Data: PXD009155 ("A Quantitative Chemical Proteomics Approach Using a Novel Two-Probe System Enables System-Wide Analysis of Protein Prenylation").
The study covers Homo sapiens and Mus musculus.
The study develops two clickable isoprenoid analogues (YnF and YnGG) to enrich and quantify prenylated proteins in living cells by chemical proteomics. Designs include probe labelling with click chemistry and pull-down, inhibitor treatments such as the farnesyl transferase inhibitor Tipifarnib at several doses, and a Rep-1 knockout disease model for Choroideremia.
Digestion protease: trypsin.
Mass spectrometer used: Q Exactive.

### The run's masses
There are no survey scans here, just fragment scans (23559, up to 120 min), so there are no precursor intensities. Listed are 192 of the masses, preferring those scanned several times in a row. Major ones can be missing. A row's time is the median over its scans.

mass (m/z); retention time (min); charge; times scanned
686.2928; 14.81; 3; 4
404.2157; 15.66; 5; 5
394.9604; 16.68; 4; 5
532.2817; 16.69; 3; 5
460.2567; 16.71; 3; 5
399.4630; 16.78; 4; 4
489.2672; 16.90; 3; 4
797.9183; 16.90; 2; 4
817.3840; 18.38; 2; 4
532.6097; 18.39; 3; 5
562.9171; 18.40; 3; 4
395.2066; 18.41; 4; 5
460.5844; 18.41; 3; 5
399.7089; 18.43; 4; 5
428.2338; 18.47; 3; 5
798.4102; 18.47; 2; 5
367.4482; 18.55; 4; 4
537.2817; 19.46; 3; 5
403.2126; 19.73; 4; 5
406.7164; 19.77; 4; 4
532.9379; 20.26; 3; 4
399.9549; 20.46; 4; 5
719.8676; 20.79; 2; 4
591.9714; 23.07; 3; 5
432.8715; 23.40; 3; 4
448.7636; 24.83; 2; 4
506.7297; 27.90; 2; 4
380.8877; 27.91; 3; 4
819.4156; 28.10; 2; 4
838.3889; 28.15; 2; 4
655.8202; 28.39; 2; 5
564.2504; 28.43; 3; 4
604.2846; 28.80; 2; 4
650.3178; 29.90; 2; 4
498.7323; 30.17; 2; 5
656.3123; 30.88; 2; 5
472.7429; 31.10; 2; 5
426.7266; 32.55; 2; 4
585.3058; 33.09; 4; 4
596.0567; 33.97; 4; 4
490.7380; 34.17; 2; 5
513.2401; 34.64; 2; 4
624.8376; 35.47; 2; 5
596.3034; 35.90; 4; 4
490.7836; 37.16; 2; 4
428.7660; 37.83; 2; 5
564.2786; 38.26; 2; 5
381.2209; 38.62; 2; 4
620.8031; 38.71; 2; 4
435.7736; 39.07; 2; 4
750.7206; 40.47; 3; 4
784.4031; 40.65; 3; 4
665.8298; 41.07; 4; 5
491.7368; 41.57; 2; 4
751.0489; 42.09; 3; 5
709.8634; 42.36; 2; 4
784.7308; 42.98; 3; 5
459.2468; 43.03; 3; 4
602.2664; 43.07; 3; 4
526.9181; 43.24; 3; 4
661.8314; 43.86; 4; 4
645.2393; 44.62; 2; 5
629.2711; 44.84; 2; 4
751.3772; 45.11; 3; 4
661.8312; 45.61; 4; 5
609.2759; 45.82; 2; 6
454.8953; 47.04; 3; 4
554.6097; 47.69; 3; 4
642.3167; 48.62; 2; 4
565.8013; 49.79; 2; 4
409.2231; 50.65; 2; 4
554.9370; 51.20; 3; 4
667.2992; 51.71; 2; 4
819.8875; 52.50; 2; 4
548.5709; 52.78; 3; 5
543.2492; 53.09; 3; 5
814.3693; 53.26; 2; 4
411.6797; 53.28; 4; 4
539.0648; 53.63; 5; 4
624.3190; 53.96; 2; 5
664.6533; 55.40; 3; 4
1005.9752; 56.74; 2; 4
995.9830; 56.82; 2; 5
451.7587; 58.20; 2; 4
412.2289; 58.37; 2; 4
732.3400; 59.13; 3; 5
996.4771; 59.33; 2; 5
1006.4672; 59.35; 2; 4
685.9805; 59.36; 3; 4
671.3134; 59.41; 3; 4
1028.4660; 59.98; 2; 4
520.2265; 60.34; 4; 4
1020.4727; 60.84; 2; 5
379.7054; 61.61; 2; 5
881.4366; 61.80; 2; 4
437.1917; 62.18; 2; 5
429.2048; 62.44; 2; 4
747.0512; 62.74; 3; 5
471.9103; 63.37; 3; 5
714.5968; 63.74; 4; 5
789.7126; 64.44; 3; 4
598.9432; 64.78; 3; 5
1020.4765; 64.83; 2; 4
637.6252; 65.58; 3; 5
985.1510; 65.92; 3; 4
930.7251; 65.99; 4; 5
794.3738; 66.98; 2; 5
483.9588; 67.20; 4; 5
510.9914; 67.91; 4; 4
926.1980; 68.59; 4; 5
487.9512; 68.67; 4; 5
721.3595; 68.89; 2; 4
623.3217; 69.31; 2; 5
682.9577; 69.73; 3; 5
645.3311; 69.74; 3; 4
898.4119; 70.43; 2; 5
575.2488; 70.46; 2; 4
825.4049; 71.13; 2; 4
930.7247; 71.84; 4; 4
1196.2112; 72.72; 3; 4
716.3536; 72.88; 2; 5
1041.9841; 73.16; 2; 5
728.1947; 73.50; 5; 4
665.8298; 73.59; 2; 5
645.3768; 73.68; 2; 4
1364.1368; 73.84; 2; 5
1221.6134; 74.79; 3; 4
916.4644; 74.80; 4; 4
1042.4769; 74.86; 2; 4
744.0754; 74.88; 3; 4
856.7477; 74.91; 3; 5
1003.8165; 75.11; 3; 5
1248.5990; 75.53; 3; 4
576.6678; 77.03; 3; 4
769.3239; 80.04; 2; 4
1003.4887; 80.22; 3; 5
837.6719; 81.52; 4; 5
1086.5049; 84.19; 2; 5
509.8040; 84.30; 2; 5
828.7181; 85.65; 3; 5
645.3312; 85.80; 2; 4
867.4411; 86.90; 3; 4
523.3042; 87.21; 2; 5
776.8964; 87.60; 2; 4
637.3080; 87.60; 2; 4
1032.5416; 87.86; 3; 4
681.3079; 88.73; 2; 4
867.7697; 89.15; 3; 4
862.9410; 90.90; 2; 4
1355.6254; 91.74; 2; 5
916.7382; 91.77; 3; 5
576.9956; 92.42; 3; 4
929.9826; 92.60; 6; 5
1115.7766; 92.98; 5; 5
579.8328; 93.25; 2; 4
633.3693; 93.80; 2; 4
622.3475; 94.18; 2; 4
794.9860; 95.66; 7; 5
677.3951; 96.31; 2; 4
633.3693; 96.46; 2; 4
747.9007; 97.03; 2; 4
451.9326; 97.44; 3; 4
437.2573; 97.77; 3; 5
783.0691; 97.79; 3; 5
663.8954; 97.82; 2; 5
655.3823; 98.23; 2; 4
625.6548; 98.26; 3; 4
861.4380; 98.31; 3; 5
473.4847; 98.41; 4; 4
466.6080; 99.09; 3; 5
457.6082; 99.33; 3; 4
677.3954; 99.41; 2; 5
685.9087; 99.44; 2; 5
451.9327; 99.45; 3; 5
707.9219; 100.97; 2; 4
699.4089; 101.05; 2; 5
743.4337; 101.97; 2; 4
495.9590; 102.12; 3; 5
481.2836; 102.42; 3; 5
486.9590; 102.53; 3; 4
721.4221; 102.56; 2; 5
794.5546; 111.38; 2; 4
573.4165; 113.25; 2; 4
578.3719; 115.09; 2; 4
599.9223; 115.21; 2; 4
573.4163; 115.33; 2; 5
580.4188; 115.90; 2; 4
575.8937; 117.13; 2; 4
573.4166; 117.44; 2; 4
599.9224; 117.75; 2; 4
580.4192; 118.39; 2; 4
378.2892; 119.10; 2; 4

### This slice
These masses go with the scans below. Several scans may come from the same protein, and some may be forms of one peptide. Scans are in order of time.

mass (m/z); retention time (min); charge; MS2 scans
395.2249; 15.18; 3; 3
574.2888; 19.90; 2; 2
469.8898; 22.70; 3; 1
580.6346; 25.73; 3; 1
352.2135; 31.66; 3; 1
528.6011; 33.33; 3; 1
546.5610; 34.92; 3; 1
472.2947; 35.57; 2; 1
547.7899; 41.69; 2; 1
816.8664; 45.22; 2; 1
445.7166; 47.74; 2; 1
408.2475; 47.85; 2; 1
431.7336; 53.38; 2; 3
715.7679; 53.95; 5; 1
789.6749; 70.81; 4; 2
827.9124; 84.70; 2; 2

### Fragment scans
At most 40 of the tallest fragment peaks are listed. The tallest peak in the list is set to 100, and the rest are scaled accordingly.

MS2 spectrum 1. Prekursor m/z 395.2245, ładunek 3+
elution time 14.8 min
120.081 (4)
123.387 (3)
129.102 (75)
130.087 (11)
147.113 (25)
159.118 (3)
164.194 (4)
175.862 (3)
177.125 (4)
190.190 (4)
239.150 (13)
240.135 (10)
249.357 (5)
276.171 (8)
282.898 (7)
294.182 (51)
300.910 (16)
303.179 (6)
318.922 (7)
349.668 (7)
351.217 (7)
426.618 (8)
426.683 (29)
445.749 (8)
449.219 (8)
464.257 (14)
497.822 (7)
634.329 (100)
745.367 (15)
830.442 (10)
Ranked matches:
1) KQPPRPADFK: 90%
Source protein: Ras-related protein Rab-12 (RAB12, Q6IQ22)
Interpreted peaks: y1 (147.113) | y2 (294.182) | y8++ (464.257) | b8++ (445.749) | y1-H2O (129.102) | y1-NH3 (130.087) | y2-H2O (276.171) | b2-H2O (239.150) | b2-NH3 (240.135) | b2-H2O++ (120.081) | internal PPR (351.217) | internal PPRPAD (634.329)

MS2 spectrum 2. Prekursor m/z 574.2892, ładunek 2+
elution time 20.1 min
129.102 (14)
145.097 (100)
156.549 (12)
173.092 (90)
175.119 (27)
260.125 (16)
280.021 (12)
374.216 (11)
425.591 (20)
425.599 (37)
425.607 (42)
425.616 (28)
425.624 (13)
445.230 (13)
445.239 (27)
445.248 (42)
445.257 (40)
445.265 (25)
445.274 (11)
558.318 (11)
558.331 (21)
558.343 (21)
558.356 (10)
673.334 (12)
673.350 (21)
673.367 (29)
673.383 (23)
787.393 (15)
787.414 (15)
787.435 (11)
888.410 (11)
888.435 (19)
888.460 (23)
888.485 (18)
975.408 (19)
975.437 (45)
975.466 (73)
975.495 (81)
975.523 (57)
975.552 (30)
Ranked matches:
1) TASTNN(deam)IAQAR: 95%
Source protein: Guanine nucleotide-binding protein G(I)/G(S)/G(O) subunit gamma-12 (GNG12, Q9UBI6)
Interpreted peaks: y1 (175.119) | y3 (374.216) | y4 (445.248) | y5 (558.331) | y6 (673.367) | y7 (787.414) | y8 (888.460) | y9 (975.495) | b2 (173.092) | b3 (260.125) | a2 (145.097)

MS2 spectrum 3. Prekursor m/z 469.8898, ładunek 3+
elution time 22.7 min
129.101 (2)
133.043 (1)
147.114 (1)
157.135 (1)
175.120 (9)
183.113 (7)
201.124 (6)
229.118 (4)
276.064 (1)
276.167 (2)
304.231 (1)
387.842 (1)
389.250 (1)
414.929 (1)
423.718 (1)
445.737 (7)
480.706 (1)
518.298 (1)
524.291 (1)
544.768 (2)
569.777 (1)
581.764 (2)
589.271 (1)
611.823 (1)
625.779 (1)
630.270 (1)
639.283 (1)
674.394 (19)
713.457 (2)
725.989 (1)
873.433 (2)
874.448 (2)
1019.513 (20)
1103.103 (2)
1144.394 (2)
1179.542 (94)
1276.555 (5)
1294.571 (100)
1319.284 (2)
Ranked matches:
1) LDC(cam)ETDREITR: 99%
Source protein: Ras-related protein Rab-12 (RAB12, Q6IQ22)
Interpreted peaks: y1 (175.120) | y2 (276.167) | y3 (389.250) | y4 (518.298) | y5 (674.394) | y7++ (445.737) | y8 (1019.513) | y9 (1179.542) | y10 (1294.571) | b2 (229.118) | y9-NH3++ (581.764) | y10-H2O (1276.555) | a2 (201.124) | internal DC(cam) (276.064) | imm. C(cam) (133.043)

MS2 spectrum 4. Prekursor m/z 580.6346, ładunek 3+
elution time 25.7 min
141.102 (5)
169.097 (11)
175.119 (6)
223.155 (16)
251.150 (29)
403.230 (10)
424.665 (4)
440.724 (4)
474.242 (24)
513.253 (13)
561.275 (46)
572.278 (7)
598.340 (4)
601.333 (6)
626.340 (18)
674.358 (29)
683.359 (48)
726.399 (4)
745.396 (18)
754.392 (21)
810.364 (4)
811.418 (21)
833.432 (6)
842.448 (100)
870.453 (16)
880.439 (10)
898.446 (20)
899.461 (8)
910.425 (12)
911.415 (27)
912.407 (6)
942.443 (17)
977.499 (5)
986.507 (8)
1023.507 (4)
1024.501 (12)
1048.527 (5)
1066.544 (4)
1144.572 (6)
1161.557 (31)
Ranked matches:
1) RAGGGGGLGAGSPALSGGQGR: 99%
Source protein: Ras-related protein Rab-12 (RAB12, Q6IQ22)
Interpreted peaks: y1 (175.119) | y5 (474.242) | y6 (561.275) | y7 (674.358) | y8 (745.396) | y9 (842.448) | y11 (986.507) | b7 (513.253) | b8 (626.340) | b9 (683.359) | b10 (754.392) | b11 (811.418) | b12 (898.446) | b14 (1066.544) | b12-H2O (880.439) | b12-H2O++ (440.724) | b13-H2O (977.499) | b14-H2O (1048.527) | a8 (598.340) | a10 (726.399) | parent++ (870.453) | internal PA-CO (141.102) | internal PA (169.097)

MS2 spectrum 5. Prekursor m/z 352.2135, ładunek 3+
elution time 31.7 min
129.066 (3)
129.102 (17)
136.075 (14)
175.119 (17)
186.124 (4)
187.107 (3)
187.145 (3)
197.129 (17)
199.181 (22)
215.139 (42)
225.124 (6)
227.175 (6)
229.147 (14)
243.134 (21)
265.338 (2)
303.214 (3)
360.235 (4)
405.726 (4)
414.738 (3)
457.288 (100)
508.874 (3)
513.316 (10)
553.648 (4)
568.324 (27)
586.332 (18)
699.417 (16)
Ranked matches:
1) LLEIEPGKR: 99%
Source protein: Ras-related protein Rab-39A (RAB39A, Q14964)
Interpreted peaks: y1 (175.119) | y2 (303.214) | y3 (360.235) | y4 (457.288) | y4++ (229.147) | y5 (586.332) | y6 (699.417) | y7++ (414.738) | b2 (227.175) | y5-H2O (568.324) | y7-H2O++ (405.726) | a2 (199.181) | internal GK (186.124) | internal LE-CO (215.139) | internal LE-H2O (225.124) | internal LE (243.134)

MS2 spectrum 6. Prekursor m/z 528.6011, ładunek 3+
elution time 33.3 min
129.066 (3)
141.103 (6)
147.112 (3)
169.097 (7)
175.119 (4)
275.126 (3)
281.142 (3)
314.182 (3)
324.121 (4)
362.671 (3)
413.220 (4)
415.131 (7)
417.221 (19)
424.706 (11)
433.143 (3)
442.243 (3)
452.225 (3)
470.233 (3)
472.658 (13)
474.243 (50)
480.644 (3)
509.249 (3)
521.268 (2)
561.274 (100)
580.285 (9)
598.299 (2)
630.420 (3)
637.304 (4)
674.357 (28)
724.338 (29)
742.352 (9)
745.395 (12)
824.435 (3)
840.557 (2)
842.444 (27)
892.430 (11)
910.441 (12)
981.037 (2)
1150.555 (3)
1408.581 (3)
Relative to scan 4, this peptide measures about 156.10 Da lighter. Shared peaks include scan 4's y1, y5, y6, y7, y8 and y9. Shifted by that mass: scan 4's b8 to 470.233 (b7 here), b10 to 598.299 (b9 here), b12 to 742.352 (b11 here), b14 to 910.441 (b13 here).
Ranked matches:
1) AGGGGGLGAGSPALSGGQGR: 99%
Source protein: Ras-related protein Rab-12 (RAB12, Q6IQ22)
Interpreted peaks: y1 (175.119) | y4 (417.221) | y5 (474.243) | y6 (561.274) | y6++ (281.142) | y7 (674.357) | y8 (745.395) | y9 (842.444) | b2 (129.066) | b7 (470.233) | b9 (598.299) | b11 (742.352) | b13 (910.441) | y9-H2O (824.435) | y9-NH3++ (413.220) | b7-H2O (452.225) | b8-H2O (509.249) | b9-H2O (580.285) | b10-H2O (637.304) | b11-H2O (724.338) | b13-H2O (892.430) | a7 (442.243) | internal PA-CO (141.103) | internal PA (169.097)

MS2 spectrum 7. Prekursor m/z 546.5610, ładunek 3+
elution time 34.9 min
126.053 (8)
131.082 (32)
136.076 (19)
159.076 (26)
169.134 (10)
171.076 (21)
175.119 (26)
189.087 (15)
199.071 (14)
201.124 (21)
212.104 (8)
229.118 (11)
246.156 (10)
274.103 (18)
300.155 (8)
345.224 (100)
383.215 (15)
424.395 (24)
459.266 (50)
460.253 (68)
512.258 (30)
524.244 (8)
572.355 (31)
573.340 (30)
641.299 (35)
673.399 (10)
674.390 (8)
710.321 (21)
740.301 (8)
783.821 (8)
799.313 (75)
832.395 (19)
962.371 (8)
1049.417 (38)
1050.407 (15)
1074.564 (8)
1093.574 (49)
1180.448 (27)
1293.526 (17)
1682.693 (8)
Ranked matches:
1) ASADLM(ox)S(-h2o)YC(cam)EEHAR: 80%
2) ASAD(-h2o)LM(ox)SYC(cam)EEHAR: 10%
3) anything else: 10%
Too few site-determining ions to place the modification firmly.
Source protein: Guanine nucleotide-binding protein G(I)/G(S)/G(O) subunit gamma-12 (GNG12, Q9UBI6)
Interpreted peaks, taking the likeliest candidate: y1 (175.119) | y2 (246.156) | y3 (383.215) | y4 (512.258) | y5 (641.299) | y9 (1180.448) | y10 (1293.526) | y12++ (740.301) | y13++ (783.821) | b2 (159.076) | b3-H2O (212.104) | a2 (131.082) | internal SAD (274.103) | internal ADL (300.155) | imm. Y (136.076)

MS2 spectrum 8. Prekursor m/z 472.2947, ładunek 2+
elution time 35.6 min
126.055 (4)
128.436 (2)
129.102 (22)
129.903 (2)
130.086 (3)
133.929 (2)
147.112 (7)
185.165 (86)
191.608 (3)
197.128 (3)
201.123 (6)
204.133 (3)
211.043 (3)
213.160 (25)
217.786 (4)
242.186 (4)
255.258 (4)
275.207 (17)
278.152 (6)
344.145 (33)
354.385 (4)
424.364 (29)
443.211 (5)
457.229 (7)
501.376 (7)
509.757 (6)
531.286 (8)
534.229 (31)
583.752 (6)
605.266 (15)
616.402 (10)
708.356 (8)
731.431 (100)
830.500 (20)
Ranked matches:
1) LVDDILKK: 99%
Source protein: Ras-related protein Rab-12 (RAB12, Q6IQ22)
Interpreted peaks: y1 (147.112) | y2 (275.207) | y4 (501.376) | y5 (616.402) | y6 (731.431) | y7 (830.500) | b2 (213.160) | b4 (443.211) | y1-H2O (129.102) | y1-NH3 (130.086) | a2 (185.165) | internal LK (242.186) | internal DDI (344.145) | internal DDIL (457.229)

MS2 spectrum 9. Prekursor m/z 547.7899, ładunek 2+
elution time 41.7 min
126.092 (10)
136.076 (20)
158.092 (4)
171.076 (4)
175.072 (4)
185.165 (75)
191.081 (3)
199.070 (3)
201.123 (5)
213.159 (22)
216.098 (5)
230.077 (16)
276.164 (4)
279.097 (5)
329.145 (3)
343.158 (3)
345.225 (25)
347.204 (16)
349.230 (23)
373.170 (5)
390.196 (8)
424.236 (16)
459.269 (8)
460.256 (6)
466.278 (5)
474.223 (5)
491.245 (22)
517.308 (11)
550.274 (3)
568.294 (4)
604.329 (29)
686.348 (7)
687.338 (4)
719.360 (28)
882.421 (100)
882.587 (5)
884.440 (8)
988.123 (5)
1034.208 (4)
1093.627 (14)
Ranked matches:
1) LVYDITNEK: 99%
Source protein: Ras-related protein Rab-8A (RAB8A, P61006) (or a close relative)
Interpreted peaks: y3 (390.196) | y6 (719.360) | y7 (882.421) | b2 (213.159) | b4 (491.245) | b5 (604.329) | y3-NH3 (373.170) | y4-NH3 (474.223) | a2 (185.165) | internal TN (216.098) | internal YD (279.097) | imm. Y (136.076)

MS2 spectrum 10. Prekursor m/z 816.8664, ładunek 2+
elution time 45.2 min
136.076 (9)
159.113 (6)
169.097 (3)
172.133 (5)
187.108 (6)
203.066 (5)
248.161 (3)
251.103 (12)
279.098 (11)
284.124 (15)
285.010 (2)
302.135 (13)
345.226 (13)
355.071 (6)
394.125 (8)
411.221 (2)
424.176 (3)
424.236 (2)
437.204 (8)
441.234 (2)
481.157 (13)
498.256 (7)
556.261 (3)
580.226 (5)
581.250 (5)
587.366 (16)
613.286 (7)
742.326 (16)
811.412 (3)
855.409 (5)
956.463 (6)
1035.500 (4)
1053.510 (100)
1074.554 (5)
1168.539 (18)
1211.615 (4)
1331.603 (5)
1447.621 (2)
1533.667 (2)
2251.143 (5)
Ranked matches:
1) VSDYDPTIEDSYTK: 99%
Source protein: Ras-related protein R-Ras (RRAS, P10301)
Interpreted peaks: y2 (248.161) | y3 (411.221) | y4 (498.256) | y5 (613.286) | y6 (742.326) | y7 (855.409) | y8 (956.463) | y9 (1053.510) | y10 (1168.539) | y11 (1331.603) | y13 (1533.667) | b2 (187.108) | b3 (302.135) | b5 (580.226) | y9-H2O (1035.500) | b2-H2O (169.097) | b3-H2O (284.124) | a2 (159.113) | internal SD (203.066) | internal SY (251.103) | internal DY (279.098) | internal DYD (394.125) | internal PTIE (441.234) | internal SDYD (481.157) | internal PTIED (556.261) | imm. Y (136.076)

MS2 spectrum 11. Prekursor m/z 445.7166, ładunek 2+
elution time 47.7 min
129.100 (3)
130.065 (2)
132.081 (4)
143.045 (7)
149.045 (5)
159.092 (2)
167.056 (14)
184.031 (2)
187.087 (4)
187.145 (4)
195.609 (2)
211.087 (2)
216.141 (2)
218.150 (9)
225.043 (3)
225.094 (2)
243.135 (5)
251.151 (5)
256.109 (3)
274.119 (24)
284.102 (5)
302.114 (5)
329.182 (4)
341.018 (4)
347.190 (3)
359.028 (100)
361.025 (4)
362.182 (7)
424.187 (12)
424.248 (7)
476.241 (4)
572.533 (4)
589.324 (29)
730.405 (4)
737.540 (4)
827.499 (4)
Ranked matches:
1) DWLEEAK: 95%
Source protein: Ras-related protein Rab-39A (RAB39A, Q14964)
Interpreted peaks: y2 (218.150) | y3 (347.190) | y4 (476.241) | y5 (589.324) | b2 (302.114) | y3-H2O (329.182) | b2-H2O (284.102) | a2 (274.119) | imm. W (159.092)

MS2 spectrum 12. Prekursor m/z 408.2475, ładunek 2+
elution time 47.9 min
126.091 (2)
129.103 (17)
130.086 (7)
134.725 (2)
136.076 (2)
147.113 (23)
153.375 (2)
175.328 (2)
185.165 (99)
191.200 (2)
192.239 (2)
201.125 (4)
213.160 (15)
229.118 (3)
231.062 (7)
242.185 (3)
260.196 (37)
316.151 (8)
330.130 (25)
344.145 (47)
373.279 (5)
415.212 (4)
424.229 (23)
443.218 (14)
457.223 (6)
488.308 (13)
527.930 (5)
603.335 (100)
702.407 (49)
Against scan 8, this peptide measures about 128.09 Da lighter. Recurring here: scan 8's b2, b4 and y1. Shifted by that mass: scan 8's y4 to 373.279 (y3 here), y5 to 488.308 (y4 here), y6 to 603.335 (y5 here), y7 to 702.407 (y6 here).
Ranked matches:
1) LVDDILK: 99%
Source protein: Ras-related protein Rab-12 (RAB12, Q6IQ22)
Interpreted peaks: y1 (147.113) | y2 (260.196) | y3 (373.279) | y4 (488.308) | y5 (603.335) | y6 (702.407) | b2 (213.160) | b4 (443.218) | y1-H2O (129.103) | y1-NH3 (130.086) | y2-H2O (242.185) | a2 (185.165) | internal DI-CO (201.125) | internal DI (229.118) | internal DD (231.062) | internal VDD (330.130) | internal DDI (344.145)

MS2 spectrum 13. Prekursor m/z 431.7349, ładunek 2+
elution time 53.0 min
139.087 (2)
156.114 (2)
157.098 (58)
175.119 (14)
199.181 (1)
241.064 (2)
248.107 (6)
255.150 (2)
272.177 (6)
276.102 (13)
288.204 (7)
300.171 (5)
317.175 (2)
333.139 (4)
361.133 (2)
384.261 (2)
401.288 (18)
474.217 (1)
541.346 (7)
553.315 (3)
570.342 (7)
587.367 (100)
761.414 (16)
Ranked matches:
1) TSD(cam)TIIR: 35%
2) TSD(cam)TLLR: 35%
3) anything else: 30%
Mass alone cannot separate the I and L versions.
Source protein: Protein YIPF3 (YIPF3, Q9GZM5) (or a close relative), if the peptide is right
Interpreted peaks, taking the likeliest candidate: y1 (175.119) | y2 (288.204) | y3 (401.288) | y6 (761.414) | b3 (361.133) | y3-NH3 (384.261) | a3 (333.139) | internal SD(cam)TI (474.217)

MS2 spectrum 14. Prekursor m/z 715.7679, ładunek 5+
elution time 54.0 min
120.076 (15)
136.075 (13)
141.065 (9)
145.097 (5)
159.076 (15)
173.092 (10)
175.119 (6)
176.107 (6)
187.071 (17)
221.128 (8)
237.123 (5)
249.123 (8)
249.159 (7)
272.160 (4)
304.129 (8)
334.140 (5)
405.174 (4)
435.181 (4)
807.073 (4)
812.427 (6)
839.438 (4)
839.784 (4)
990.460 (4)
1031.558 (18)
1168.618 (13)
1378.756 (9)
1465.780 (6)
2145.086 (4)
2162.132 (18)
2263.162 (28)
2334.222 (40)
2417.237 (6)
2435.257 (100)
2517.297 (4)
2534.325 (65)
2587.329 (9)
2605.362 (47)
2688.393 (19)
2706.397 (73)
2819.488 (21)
Ranked matches: no confident match

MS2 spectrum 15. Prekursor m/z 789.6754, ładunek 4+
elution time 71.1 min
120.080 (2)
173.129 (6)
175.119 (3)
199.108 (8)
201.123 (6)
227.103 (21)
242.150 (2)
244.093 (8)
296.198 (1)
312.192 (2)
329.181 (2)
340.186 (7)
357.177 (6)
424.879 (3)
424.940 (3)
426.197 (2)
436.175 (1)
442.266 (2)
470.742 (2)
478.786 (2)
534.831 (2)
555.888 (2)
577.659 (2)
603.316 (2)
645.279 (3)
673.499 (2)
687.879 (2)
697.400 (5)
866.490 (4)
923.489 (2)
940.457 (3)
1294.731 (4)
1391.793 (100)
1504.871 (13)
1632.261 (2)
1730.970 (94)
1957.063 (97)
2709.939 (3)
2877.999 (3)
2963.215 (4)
Ranked matches:
1) NELSNSILSLQPEPEIPPELPPPRPHVR: 90%
Source protein: Ras-related protein Rab-12 (RAB12, Q6IQ22)
Interpreted peaks: y1 (175.119) | y9++ (534.831) | y11 (1294.731) | y12 (1391.793) | y13 (1504.871) | y15 (1730.970) | y15+++ (577.659) | y17 (1957.063) | b2 (244.093) | b3 (357.177) | b6 (645.279) | y12-NH3++ (687.879) | b4-H2O (426.197) | a3 (329.181) | internal LS-CO (173.129) | internal PE-CO (199.108) | internal LS (201.123) | internal PE (227.103) | internal LQ (242.150) | internal PEI (340.186) | internal LSLQ (442.266)

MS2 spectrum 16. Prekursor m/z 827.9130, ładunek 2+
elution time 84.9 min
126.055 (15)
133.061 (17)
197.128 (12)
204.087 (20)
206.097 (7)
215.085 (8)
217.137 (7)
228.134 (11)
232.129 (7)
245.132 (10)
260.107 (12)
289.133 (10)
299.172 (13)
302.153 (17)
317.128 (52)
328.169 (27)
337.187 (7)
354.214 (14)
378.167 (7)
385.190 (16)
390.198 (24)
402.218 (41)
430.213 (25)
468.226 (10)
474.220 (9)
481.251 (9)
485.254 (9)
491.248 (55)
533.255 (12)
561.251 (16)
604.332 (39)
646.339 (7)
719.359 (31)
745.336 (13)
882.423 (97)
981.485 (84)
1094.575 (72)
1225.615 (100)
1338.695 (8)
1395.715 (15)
Relative to scan 9, the neutral mass is about 560.25 Da heavier. Recurring here: that scan's y3, y6 and y7.
Ranked matches:
1) GAMGIMLVYDITNEK: 99%
Source protein: Ras-related protein Rab-8A (RAB8A, P61006) (or a close relative)
Interpreted peaks: y3 (390.198) | y4 (491.248) | y5 (604.332) | y6 (719.359) | y7 (882.423) | y8 (981.485) | y9 (1094.575) | y10 (1225.615) | y11 (1338.695) | y12 (1395.715) | b3 (260.107) | b4 (317.128) | b5 (430.213) | b6 (561.251) | y4-NH3 (474.220) | a4 (289.133) | a5 (402.218) | a6 (533.255) | internal IM-CO (217.137) | internal IM (245.132) | internal MGI (302.153) | internal VYD (378.167)

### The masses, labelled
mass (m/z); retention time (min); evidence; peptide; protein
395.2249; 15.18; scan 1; KQPPRPADFK; RAB12
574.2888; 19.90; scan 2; TASTNN(deam)IAQAR; GNG12
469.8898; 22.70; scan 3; LDC(cam)ETDREITR; RAB12
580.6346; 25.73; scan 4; RAGGGGGLGAGSPALSGGQGR; RAB12
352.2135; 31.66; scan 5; LLEIEPGKR; RAB39A
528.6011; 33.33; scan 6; AGGGGGLGAGSPALSGGQGR; RAB12
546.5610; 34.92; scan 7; ASADLM(ox)S(-h2o)YC(cam)EEHAR (site uncertain); GNG12
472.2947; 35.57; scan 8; LVDDILKK; RAB12
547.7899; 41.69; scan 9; LVYDITNEK; RAB8A (or a close relative)
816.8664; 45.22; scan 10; VSDYDPTIEDSYTK; RRAS
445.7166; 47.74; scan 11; DWLEEAK; RAB39A
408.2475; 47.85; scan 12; LVDDILK; RAB12
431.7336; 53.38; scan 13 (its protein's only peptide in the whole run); TSD(cam)TIIR (only a guess); YIPF3 (or a close relative), if the peptide is right (rests on one peptide)
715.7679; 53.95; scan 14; not assigned; -
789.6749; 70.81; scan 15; NELSNSILSLQPEPEIPPELPPPRPHVR; RAB12
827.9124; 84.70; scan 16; GAMGIMLVYDITNEK; RAB8A (or a close relative)

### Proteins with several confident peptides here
- Scans 1, 3, 4, 6, 8, 12 and 15: 7 peptides of Ras-related protein Rab-12 (RAB12, Q6IQ22). These scans cover residues 10-30, 33-42, 157-167, 200-207 and 215-242 of its 244 residues.
- Scans 2 and 7: 2 peptides of Guanine nucleotide-binding protein G(I)/G(S)/G(O) subunit gamma-12 (GNG12, Q9UBI6). These scans cover residues 5-15 and 35-48 of its 72 residues.
- Scans 5 and 11: 2 peptides of Ras-related protein Rab-39A (RAB39A, Q14964). These scans cover residues 53-61 and 106-112 of its 217 residues.
- Scans 9 and 16: 2 peptides of Ras-related protein Rab-8A (RAB8A, P61006). These scans cover residues 80-94 of its 207 residues. Each could also come from a close relative.